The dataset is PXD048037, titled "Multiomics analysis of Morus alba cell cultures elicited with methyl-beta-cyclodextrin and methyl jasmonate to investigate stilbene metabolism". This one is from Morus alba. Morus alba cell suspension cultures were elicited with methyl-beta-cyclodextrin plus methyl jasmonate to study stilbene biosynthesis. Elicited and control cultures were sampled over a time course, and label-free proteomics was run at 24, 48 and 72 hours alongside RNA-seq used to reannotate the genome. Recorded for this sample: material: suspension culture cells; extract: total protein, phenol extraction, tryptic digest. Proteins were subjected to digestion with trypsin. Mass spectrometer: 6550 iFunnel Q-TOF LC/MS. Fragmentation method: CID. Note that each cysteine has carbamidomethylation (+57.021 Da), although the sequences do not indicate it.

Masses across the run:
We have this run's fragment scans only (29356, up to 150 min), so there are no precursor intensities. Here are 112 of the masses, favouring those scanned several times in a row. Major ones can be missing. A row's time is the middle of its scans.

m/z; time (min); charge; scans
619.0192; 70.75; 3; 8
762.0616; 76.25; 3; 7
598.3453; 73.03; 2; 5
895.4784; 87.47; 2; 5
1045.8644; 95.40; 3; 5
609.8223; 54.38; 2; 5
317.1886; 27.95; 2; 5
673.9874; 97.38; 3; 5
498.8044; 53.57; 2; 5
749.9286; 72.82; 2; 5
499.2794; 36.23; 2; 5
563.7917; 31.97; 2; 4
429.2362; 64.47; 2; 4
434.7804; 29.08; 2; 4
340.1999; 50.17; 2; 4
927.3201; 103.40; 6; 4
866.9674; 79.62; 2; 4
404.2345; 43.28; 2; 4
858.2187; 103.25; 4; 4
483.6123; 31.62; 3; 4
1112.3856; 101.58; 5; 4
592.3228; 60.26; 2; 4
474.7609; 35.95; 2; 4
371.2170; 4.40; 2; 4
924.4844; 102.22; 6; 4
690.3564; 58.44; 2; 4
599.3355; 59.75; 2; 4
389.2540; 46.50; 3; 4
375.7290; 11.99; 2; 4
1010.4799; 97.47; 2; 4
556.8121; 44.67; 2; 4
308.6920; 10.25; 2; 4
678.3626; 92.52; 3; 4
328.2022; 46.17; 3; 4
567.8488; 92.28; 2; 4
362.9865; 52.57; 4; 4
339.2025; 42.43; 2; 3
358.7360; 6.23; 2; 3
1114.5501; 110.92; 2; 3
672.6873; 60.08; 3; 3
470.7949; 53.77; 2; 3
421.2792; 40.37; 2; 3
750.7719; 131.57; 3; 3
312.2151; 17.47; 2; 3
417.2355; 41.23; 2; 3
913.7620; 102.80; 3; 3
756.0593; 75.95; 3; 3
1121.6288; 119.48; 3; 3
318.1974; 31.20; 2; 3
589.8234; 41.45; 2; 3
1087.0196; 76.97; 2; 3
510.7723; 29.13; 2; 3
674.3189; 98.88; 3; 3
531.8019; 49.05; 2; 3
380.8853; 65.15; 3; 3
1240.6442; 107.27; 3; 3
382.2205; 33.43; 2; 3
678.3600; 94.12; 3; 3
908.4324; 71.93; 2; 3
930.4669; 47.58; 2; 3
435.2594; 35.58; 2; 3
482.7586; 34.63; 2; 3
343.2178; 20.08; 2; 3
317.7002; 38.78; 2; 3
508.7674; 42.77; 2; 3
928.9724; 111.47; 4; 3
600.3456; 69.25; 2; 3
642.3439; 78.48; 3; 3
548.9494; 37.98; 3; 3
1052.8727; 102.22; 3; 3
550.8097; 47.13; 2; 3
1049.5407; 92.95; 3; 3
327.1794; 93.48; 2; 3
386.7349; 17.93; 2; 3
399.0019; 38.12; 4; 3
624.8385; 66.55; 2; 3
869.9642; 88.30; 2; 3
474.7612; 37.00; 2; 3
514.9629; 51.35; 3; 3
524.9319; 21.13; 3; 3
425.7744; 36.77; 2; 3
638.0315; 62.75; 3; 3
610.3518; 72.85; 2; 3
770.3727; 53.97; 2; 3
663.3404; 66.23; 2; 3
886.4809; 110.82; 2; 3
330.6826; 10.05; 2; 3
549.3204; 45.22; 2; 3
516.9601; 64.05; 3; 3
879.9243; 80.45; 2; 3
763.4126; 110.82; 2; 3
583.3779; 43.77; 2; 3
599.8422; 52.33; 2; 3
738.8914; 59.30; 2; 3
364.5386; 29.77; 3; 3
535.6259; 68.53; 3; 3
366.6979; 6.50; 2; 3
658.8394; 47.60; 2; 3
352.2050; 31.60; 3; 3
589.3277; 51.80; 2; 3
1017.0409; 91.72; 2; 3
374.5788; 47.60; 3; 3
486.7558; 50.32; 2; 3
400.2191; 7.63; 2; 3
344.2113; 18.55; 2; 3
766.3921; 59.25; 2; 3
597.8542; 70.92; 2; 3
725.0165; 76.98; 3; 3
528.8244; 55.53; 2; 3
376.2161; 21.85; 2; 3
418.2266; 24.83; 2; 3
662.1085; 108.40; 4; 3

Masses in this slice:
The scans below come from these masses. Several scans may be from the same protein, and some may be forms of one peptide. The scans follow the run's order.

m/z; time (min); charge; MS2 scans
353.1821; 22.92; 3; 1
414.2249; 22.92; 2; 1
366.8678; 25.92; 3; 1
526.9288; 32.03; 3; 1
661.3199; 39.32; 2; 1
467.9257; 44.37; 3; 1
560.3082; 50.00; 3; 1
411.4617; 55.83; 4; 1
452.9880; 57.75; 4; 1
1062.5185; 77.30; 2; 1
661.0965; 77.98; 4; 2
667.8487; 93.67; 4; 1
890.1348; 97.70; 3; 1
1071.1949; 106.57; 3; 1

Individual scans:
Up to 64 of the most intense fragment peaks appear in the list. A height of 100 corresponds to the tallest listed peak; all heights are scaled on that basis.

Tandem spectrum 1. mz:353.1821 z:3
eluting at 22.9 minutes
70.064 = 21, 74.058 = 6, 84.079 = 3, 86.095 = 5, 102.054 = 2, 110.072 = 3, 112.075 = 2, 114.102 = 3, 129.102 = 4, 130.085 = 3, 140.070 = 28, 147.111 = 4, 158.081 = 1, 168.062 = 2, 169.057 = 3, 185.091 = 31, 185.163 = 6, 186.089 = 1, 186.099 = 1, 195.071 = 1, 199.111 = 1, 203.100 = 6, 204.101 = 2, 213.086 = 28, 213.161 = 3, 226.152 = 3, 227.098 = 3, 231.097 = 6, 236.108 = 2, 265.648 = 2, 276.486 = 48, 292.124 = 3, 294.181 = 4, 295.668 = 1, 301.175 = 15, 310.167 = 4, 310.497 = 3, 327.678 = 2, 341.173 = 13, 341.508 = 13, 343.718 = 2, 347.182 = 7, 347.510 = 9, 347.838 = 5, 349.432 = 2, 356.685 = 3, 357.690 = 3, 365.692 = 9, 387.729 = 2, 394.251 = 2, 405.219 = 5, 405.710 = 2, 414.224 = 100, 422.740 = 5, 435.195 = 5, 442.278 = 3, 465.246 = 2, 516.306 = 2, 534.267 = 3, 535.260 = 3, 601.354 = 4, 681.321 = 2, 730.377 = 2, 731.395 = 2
Hits:
1. ETPEAHVFK | 0.95
Source protein: SHSP domain-containing protein (L484_006034, W9QP55, Morus notabilis)
Interpreted peaks: 70.064 is immonium P, 84.079 is immonium K-NH3, 102.054 is a1, 110.072 is immonium H, 129.102 is y1-H2O, 130.085 is y1-NH3, 147.111 is y1, 203.100 is a2, 213.086 is b2-H2O, 231.097 is b2, 276.486 is y7^3+, 294.181 is y2, 301.175 is y5^2+, 310.167 is y8^3+, 347.182 is p-H2O^3+, 347.510 is p-NH3^3+, 356.685 is y6-H2O^2+, 365.692 is y6^2+, 405.219 is y7-H2O^2+, 405.710 is y7-NH3^2+, 414.224 is y7^2+, 435.195 is PEAH internal, 534.267 is PEAHV internal, 601.354 is y5, 730.377 is y6

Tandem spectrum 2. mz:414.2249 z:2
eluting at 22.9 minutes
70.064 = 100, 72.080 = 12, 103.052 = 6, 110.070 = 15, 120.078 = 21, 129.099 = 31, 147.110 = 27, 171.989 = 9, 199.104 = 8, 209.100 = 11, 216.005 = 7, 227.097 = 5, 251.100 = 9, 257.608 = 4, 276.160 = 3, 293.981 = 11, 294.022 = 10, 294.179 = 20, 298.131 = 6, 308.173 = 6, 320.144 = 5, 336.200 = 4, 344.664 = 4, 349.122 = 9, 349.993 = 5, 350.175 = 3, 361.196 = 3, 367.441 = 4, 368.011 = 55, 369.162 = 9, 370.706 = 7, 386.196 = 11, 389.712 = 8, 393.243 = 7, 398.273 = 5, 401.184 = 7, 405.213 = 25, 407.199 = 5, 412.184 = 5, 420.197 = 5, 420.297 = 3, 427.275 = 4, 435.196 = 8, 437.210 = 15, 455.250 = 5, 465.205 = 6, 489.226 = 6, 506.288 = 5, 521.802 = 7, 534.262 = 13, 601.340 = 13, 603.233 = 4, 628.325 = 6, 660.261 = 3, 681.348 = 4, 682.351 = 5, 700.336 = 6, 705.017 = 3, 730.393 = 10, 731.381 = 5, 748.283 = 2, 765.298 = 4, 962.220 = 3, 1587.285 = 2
Relative to scan 1, this peptide measures about 230.09 Da lighter. Shared peaks include scan 1's y1, y2, y5 and y6.
Hits:
1. PEAHVFK | 0.95
Source protein: SHSP domain-containing protein (L484_006034, W9QP55, Morus notabilis)
Interpreted peaks: 70.064 is immonium P, 72.080 is immonium V, 110.070 is immonium H, 120.078 is immonium F, 147.110 is y1, 199.104 is a2, 209.100 is b4-H2O^2+, 227.097 is b2, 294.179 is y2, 393.243 is y3, 405.213 is p-H2O^2+, 407.199 is a4, 435.196 is b4, 437.210 is EAHV internal, 534.262 is b5, 601.340 is y5, 730.393 is y6

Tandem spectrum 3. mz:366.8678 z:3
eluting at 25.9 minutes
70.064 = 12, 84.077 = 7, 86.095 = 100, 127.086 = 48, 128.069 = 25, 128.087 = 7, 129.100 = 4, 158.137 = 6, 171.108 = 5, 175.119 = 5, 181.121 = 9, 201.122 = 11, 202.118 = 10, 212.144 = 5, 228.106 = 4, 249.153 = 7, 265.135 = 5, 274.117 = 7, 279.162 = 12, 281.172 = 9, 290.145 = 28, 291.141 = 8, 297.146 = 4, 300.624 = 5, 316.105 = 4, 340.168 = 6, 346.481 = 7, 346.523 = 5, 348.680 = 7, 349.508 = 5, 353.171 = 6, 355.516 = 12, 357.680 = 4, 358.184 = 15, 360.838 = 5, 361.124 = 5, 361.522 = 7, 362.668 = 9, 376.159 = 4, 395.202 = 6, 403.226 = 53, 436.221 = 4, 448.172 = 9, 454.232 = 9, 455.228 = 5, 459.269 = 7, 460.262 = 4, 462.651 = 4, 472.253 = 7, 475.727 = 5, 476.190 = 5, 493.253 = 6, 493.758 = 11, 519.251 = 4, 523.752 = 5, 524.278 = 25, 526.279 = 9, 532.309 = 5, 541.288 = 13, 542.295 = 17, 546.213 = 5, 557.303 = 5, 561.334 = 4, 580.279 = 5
Hits:
1. LPENAK[Carbamyl]IDR | 0.90
Source protein: SHSP domain-containing protein (L484_006034, W9QP55, Morus notabilis)
Interpreted peaks: 70.064 is immonium P, 86.095 is immonium L/I, 175.119 is y1, 202.118 is y3^2+, 290.145 is y2, 340.168 is b6-NH3^2+, 403.226 is y3, 436.221 is b4-H2O, 454.232 is b4, 493.253 is y8^2+, 557.303 is y4-NH3

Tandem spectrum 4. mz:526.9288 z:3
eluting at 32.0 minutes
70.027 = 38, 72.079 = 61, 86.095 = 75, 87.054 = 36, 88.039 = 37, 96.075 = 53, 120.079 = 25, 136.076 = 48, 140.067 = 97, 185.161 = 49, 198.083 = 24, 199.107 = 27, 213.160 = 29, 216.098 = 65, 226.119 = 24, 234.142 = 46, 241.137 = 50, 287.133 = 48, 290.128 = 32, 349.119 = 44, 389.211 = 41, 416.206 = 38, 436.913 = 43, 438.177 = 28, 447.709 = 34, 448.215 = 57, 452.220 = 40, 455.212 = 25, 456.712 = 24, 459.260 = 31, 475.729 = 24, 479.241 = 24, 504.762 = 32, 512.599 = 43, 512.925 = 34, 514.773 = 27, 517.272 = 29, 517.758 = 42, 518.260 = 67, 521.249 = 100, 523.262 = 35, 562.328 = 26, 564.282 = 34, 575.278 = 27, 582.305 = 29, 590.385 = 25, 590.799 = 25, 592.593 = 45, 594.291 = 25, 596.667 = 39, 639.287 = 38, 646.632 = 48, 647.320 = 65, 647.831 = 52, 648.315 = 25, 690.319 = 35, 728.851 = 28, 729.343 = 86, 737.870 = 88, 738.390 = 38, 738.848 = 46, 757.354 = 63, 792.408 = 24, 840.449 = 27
Hits:
1. NK[Carbamyl]NTALHYAAGYGR | 0.35
Source protein: Ankyrin repeat domain-containing protein 2 (L484_013768, W9QLS3, Morus notabilis), if the peptide is right
Interpreted peaks: 86.095 is immonium L/I, 87.054 is a1, 136.076 is immonium Y, 287.133 is NTA internal, 447.709 is y8^2+, 452.220 is y4, 521.249 is p-NH3^3+, 523.262 is y5, 564.282 is b10^2+, 594.291 is y6, 647.320 is y12^2+, 757.354 is y7

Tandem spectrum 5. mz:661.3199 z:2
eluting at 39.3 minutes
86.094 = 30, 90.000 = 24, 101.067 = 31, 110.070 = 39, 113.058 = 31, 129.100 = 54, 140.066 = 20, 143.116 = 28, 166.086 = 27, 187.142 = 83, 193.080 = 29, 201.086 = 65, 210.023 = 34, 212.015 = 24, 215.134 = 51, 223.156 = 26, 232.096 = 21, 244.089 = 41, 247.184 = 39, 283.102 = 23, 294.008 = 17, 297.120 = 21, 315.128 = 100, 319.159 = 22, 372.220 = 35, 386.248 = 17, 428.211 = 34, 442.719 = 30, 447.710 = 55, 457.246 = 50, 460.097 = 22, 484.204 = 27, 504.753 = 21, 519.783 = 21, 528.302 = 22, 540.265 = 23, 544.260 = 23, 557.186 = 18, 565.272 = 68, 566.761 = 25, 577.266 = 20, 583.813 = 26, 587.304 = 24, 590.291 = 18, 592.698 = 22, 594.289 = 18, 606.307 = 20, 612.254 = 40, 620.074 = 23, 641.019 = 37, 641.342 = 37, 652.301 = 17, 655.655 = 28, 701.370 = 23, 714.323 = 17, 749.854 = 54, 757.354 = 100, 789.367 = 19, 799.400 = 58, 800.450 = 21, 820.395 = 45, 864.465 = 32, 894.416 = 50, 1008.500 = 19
Hits:
1. [Formyl]-NTALHYAAGYGR | 0.80
Source protein: Ankyrin repeat domain-containing protein 2 (L484_013768, W9QLS3, Morus notabilis), if the peptide is right
Interpreted peaks: 86.094 is immonium L/I, 110.070 is immonium H, 244.089 is b2, 297.120 is b3-H2O, 315.128 is b3, 428.211 is b4, 447.710 is y8^2+, 565.272 is b5, 577.266 is y6-NH3, 590.291 is y11^2+, 594.289 is y6, 652.301 is p-H2O^2+, 757.354 is y7, 894.416 is y8

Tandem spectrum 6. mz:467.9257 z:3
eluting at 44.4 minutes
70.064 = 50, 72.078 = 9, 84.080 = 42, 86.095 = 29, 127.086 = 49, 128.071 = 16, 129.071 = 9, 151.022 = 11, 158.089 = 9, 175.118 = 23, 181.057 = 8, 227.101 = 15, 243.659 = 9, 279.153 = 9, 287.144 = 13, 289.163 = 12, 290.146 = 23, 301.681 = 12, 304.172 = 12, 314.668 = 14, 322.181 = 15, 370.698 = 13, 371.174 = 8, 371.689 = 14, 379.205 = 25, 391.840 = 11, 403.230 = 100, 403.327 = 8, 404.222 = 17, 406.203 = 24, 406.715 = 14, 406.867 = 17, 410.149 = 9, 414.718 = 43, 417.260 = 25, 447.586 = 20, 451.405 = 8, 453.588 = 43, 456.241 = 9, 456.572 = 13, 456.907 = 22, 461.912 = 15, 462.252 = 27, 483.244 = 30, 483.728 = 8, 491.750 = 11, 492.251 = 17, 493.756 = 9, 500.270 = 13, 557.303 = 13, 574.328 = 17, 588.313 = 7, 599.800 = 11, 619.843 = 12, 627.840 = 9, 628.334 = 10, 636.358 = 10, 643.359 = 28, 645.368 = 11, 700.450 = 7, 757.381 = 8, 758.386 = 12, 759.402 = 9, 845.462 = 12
Relative to scan 3, this peptide measures about 303.17 Da heavier. The peaks in common include that scan's y1, y2 and y3.
Hits:
1. FRLPENAK[Carbamyl]IDR | 0.90
Source protein: SHSP domain-containing protein (L484_006034, W9QP55, Morus notabilis)
Interpreted peaks: 70.064 is immonium P, 86.095 is immonium L/I, 175.118 is y1, 227.101 is PE internal, 279.153 is y4-NH3^2+, 290.146 is y2, 304.172 is b2, 314.668 is y5-NH3^2+, 322.181 is b5^2+, 371.689 is y6-NH3^2+, 379.205 is b6^2+, 403.230 is y3, 406.203 is b7-NH3^2+, 414.718 is b7^2+, 417.260 is b3, 462.252 is p-NH3^3+, 491.750 is b8-NH3^2+, 500.270 is b8^2+, 557.303 is y4-NH3, 574.328 is y4, 627.840 is y10^2+, 628.334 is y5-NH3, 643.359 is b5, 645.368 is y5, 759.402 is y6

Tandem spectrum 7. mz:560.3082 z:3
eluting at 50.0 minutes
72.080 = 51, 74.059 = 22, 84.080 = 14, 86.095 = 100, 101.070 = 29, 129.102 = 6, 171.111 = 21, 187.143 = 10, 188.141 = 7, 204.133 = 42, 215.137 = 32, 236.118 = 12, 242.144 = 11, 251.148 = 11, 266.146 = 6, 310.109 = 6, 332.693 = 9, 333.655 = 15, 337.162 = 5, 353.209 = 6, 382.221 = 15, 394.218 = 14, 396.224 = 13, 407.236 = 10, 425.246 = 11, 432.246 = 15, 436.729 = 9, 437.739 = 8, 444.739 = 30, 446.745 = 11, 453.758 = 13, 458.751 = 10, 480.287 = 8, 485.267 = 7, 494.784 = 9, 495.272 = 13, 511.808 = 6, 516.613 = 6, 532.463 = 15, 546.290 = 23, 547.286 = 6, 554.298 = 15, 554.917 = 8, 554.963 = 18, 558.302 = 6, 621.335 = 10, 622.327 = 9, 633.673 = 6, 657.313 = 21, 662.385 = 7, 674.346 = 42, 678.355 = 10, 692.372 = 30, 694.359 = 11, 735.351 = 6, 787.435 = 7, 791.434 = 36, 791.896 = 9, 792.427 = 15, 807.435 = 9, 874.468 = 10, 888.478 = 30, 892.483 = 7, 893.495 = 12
Hits:
1. LLEHGAAVTLQNLDGK | 0.99
Source protein: Ankyrin repeat domain-containing protein 2 (L484_013768, W9QLS3, Morus notabilis)
Interpreted peaks: 72.080 is immonium V, 74.059 is y1^2+, 84.080 is immonium K-NH3, 86.095 is immonium L/I, 101.070 is immonium Q, 129.102 is y1-H2O, 171.111 is AV internal, 187.143 is TL-CO internal, 204.133 is y2, 215.137 is TL internal, 337.162 is HGAA internal, 394.218 is y7^2+, 396.224 is b8^2+, 432.246 is y4, 437.739 is b9-H2O^2+, 444.739 is y8^2+, 446.745 is b9^2+, 485.267 is y9-H2O^2+, 546.290 is y5, 554.298 is p-H2O^3+, 621.335 is b6, 657.313 is y6-NH3, 674.346 is y6, 692.372 is b7, 787.435 is y7, 791.434 is b8, 874.468 is b9-H2O, 888.478 is y8, 892.483 is b9

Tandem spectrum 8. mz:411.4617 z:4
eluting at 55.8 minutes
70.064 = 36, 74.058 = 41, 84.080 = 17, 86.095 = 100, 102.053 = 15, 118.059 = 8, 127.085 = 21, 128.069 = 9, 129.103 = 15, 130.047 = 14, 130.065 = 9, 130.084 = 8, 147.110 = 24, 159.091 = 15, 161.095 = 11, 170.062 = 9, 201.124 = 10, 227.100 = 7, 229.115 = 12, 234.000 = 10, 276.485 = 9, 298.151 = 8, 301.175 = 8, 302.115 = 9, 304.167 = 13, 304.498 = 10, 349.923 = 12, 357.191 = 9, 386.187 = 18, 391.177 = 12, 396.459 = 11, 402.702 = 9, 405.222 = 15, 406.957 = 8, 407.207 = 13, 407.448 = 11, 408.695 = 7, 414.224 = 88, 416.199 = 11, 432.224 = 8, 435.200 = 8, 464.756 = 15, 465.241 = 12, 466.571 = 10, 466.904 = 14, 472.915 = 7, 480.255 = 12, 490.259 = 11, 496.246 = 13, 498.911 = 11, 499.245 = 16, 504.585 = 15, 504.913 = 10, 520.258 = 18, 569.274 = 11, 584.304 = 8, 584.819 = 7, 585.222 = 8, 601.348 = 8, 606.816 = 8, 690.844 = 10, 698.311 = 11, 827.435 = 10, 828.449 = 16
Hits: unknown

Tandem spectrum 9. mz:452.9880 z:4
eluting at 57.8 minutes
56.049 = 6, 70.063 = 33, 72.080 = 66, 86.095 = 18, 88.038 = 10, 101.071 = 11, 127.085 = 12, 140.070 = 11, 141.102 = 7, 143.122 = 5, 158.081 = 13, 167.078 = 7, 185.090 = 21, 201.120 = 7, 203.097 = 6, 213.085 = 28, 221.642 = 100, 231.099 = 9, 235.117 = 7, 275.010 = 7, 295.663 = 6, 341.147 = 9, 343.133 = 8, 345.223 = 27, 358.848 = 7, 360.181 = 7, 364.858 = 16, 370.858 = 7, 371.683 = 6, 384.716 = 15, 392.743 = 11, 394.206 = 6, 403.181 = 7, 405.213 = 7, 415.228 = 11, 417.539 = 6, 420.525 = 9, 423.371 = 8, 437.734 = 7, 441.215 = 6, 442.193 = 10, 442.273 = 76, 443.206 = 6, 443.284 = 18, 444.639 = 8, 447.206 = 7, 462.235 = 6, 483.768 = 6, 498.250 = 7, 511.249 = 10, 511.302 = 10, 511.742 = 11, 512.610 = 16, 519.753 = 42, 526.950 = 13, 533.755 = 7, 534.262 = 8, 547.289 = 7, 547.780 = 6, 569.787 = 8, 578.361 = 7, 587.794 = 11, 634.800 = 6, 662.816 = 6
Hits:
1. ETPEAHVFK[Carbamyl]ADVPGLR | 0.25
Source protein: SHSP domain-containing protein (L484_006034, W9QP55, Morus notabilis), if the peptide is right
Interpreted peaks: 70.063 is immonium P, 72.080 is immonium V, 86.095 is immonium L/I, 213.085 is b2-H2O, 221.642 is y4^2+, 231.099 is b2, 345.223 is y3, 442.273 is y4, 447.206 is b8-H2O^2+, 526.950 is y14^3+, 534.262 is PEAHV internal, 634.800 is b11^2+

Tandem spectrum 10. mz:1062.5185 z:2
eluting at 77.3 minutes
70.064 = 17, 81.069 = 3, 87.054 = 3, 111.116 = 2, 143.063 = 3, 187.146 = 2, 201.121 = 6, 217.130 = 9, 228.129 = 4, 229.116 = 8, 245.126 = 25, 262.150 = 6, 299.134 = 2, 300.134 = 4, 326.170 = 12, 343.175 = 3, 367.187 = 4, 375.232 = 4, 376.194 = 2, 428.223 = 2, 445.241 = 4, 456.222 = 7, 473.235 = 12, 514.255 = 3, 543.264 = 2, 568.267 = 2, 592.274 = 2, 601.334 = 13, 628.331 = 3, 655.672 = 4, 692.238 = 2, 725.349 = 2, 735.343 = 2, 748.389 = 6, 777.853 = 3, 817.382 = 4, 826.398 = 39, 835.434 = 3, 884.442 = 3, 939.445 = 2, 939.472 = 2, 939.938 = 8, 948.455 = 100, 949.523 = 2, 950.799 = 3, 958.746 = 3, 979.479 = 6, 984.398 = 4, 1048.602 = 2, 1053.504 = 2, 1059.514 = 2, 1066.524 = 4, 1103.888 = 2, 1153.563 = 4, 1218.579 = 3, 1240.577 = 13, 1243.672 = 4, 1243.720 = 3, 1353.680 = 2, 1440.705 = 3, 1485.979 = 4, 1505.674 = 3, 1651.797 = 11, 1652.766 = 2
Hits:
1. DIPFPNSLSSSGSSFPELSR | 0.99
Source protein: SHSP domain-containing protein (L484_006034, W9QP55, Morus notabilis)
Interpreted peaks: 70.064 is immonium P, 87.054 is immonium N, 201.121 is a2, 229.116 is b2, 245.126 is y2-NH3, 262.150 is y2, 299.134 is PNS internal, 326.170 is b3, 375.232 is y3, 445.241 is a4, 456.222 is PFPN internal, 473.235 is b4, 568.267 is y11-H2O^2+, 601.334 is y5, 748.389 is y6, 817.382 is y16-H2O^2+, 826.398 is y16^2+, 835.434 is y7, 884.442 is b8, 939.445 is y18-H2O^2+, 939.938 is y18-NH3^2+, 948.455 is y18^2+, 979.479 is y9, 1053.504 is p-H2O^2+, 1066.524 is y10, 1153.563 is y11, 1240.577 is y12, 1353.680 is y13, 1440.705 is y14, 1505.674 is b15-H2O, 1651.797 is y16

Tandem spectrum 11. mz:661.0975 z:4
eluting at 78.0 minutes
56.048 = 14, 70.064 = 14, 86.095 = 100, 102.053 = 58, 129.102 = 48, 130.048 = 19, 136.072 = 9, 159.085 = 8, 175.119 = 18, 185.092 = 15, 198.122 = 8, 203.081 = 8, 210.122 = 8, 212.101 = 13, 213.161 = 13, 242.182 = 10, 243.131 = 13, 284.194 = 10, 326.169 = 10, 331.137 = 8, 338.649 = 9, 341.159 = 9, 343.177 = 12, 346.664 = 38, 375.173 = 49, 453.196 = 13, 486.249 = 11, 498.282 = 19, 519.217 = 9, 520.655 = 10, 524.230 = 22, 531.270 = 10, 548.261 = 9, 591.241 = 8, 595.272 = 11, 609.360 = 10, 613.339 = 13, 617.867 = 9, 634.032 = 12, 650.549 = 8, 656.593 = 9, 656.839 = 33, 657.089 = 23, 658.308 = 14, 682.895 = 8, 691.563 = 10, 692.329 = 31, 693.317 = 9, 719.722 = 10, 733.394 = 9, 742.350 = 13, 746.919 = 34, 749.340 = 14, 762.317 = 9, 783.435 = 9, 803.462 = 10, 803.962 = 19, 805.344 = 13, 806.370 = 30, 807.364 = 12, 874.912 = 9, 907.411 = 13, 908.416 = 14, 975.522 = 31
Hits:
1. IKEDPSLKPILEEIETGGPAAMM[Oxidation]R | 0.60
2. IKEDPSLKPILEEIETGGPAAM[Oxidation]MR | 0.35
The site of the modification is ambiguous.
Source protein: Ankyrin repeat domain-containing protein 2 (L484_013768, W9QLS3, Morus notabilis)
Interpreted peaks (best match): 70.064 is immonium P, 86.095 is immonium L/I, 102.053 is immonium E, 175.119 is y1, 185.092 is PS internal, 212.101 is GGP internal, 242.182 is b2, 243.131 is LE internal, 343.177 is y7-CH4SO^2+, 346.664 is y6^2+, 375.173 is y7^2+, 453.196 is y3, 486.249 is b4, 498.282 is b13^3+, 524.230 is y4, 531.270 is y5-CH4SO, 595.272 is y5, 609.360 is b11-NH3^2+, 617.867 is b11^2+, 656.593 is p-H2O^4+, 656.839 is p-NH3^4+, 657.089 is p-NH3^4+ isotope, 692.329 is y6, 746.919 is b13^2+, 749.340 is y7, 783.435 is b7, 803.462 is b14^2+, 803.962 is b14^2+ isotope, 806.370 is y8, 907.411 is y9, 908.416 is y9 isotope, 975.522 is b18^2+

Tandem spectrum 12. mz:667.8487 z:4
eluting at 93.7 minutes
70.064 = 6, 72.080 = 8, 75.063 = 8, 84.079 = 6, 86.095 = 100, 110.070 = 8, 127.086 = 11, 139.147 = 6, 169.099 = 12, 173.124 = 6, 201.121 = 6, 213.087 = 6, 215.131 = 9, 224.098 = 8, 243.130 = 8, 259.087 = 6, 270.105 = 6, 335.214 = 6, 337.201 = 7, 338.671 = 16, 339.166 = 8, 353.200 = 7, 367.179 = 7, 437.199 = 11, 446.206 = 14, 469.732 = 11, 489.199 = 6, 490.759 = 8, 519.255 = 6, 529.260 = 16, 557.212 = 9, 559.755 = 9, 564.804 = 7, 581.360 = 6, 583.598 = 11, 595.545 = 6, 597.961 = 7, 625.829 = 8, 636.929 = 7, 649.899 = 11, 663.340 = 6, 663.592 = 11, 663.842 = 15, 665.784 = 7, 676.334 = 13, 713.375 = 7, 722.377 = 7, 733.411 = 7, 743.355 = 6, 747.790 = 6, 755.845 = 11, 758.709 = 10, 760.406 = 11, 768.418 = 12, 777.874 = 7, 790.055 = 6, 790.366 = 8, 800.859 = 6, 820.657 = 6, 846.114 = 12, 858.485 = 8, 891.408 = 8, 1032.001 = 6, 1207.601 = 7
Hits:
1. [Carbamyl]-IKEDPSLKPILEEIETGGPAAMMR | 0.20
2. IK[Carbamyl]EDPSLKPILEEIETGGPAAMMR | 0.15
The site of the modification is ambiguous.
Source protein: Ankyrin repeat domain-containing protein 2 (L484_013768, W9QLS3, Morus notabilis), if the peptide is right
Interpreted peaks (best match): 70.064 is immonium P, 86.095 is immonium L/I, 338.671 is y6^2+, 367.179 is y7^2+, 437.199 is y3, 446.206 is y9^2+, 529.260 is b4, 663.340 is p-H2O^4+, 663.592 is p-NH3^4+, 663.842 is p-NH3^4+ isotope, 676.334 is y6, 768.418 is b13^2+, 790.366 is y8, 891.408 is y9

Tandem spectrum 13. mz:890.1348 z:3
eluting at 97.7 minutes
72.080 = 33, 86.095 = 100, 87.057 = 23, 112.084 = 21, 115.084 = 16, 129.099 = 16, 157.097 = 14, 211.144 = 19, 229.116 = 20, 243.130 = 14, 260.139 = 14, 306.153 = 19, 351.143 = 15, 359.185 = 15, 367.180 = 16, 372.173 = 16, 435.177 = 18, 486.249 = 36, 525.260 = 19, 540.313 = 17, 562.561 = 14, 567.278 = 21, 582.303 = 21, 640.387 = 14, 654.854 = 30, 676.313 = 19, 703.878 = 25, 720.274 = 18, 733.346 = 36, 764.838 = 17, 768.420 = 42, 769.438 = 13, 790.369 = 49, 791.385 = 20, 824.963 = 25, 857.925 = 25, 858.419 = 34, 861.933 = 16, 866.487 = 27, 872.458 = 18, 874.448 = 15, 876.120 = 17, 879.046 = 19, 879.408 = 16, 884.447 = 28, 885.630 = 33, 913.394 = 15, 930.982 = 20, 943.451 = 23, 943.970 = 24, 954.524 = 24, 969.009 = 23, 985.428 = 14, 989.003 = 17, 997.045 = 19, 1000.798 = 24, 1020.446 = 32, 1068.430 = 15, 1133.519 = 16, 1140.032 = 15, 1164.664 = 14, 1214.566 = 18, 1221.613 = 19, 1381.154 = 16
Hits:
1. IKEDPSLK[Carbamyl]PILEEIETGGPAAMMR | 0.35
Source protein: Ankyrin repeat domain-containing protein 2 (L484_013768, W9QLS3, Morus notabilis), if the peptide is right
Interpreted peaks: 86.095 is immonium L/I, 367.180 is y7^2+, 486.249 is b4, 567.278 is y11^2+, 733.346 is y7, 768.420 is b13^2+, 790.369 is y8, 824.963 is b14^2+, 857.925 is y16^2+, 884.447 is p-NH3^3+, 954.524 is b8, 997.045 is b18^2+, 1020.446 is y10, 1164.664 is b10

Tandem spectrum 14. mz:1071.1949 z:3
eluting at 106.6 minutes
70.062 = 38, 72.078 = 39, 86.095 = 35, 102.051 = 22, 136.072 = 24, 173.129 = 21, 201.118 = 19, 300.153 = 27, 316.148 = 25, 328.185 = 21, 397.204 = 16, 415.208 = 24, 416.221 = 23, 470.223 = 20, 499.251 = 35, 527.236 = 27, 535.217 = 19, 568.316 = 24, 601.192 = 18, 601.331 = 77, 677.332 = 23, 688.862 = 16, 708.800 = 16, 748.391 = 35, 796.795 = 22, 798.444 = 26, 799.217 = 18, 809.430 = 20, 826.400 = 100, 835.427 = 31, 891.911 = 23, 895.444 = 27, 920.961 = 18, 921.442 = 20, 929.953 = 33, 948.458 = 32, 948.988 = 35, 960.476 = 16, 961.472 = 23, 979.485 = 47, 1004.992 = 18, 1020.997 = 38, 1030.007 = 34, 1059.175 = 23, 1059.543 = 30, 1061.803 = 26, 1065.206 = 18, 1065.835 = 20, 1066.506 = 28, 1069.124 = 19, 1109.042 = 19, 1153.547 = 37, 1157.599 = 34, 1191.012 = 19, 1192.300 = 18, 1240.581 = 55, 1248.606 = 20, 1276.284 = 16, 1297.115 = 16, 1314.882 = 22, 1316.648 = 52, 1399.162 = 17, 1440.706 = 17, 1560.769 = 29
Compared with scan 10, the neutral mass is about 1087.54 Da heavier. The peaks in common include scan 10's y7, y9, y10, y11, y12, y14, y16^2+ and y18^2+. Moved by the same mass: scan 10's b2 to 1316.648 (b11 here), b4 to 1560.769 (b13 here).
Hits:
1. SLDVWDPFKDIPFPNSLSSSGSSFPELSR | 0.99
Source protein: SHSP domain-containing protein (L484_006034, W9QP55, Morus notabilis)
Interpreted peaks: 70.062 is immonium P, 72.078 is immonium V, 86.095 is immonium L/I, 173.129 is a2, 316.148 is b3, 328.185 is LDV internal, 397.204 is b4-H2O, 499.251 is PNSLS internal, 601.331 is y5, 677.332 is y13^2+, 748.391 is y6, 826.400 is y16^2+, 835.427 is y7, 920.961 is b16-H2O^2+, 921.442 is b16-NH3^2+, 929.953 is b16^2+, 948.458 is y18^2+, 961.472 is y9-H2O, 979.485 is y9, 1004.992 is y19^2+, 1020.997 is b18-H2O^2+, 1030.007 is b18^2+, 1065.206 is p-H2O^3+, 1066.506 is y10, 1153.547 is y11, 1240.581 is y12, 1248.606 is y23^2+, 1297.115 is b24-H2O^2+, 1316.648 is b11, 1399.162 is y25^2+, 1440.706 is y14, 1560.769 is b13

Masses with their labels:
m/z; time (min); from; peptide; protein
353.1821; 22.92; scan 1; ETPEAHVFK; SHSP domain-containing protein (W9QP55)
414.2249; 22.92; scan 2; PEAHVFK; SHSP domain-containing protein (W9QP55)
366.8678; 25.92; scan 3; LPENAK[Carbamyl]IDR; SHSP domain-containing protein (W9QP55)
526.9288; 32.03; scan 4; NK[Carbamyl]NTALHYAAGYGR (only a guess); Ankyrin repeat domain-containing protein 2 (W9QLS3), if the peptide is right
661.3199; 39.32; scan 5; [Formyl]-NTALHYAAGYGR (uncertain); Ankyrin repeat domain-containing protein 2 (W9QLS3), if the peptide is right
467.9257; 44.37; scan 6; FRLPENAK[Carbamyl]IDR; SHSP domain-containing protein (W9QP55)
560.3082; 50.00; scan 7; LLEHGAAVTLQNLDGK; Ankyrin repeat domain-containing protein 2 (W9QLS3)
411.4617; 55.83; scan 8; unknown; -
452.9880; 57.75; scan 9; ETPEAHVFK[Carbamyl]ADVPGLR (only a guess); SHSP domain-containing protein (W9QP55), if the peptide is right
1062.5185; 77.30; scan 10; DIPFPNSLSSSGSSFPELSR; SHSP domain-containing protein (W9QP55)
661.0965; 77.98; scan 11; IKEDPSLKPILEEIETGGPAAMM[Oxidation]R (site uncertain); Ankyrin repeat domain-containing protein 2 (W9QLS3)
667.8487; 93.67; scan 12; [Carbamyl]-IKEDPSLKPILEEIETGGPAAMMR (only a guess); Ankyrin repeat domain-containing protein 2 (W9QLS3), if the peptide is right
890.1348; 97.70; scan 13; IKEDPSLK[Carbamyl]PILEEIETGGPAAMMR (only a guess); Ankyrin repeat domain-containing protein 2 (W9QLS3), if the peptide is right
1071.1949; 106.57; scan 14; SLDVWDPFKDIPFPNSLSSSGSSFPELSR; SHSP domain-containing protein (W9QP55)

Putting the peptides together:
- Scans 1, 2, 3, 6, 10 and 14: 6 peptides of SHSP domain-containing protein (L484_006034, W9QP55, Morus notabilis). These scans cover residues 20-48, 62-70 and 122-132 of its 164 residues. Scan 9 may belong here too.
- Scans 7 and 11: 2 peptides of Ankyrin repeat domain-containing protein 2 (L484_013768, W9QLS3, Morus notabilis). These scans cover residues 241-264 and 391-406 of its 430 residues. Scans 4, 5, 12 and 13 may belong here too.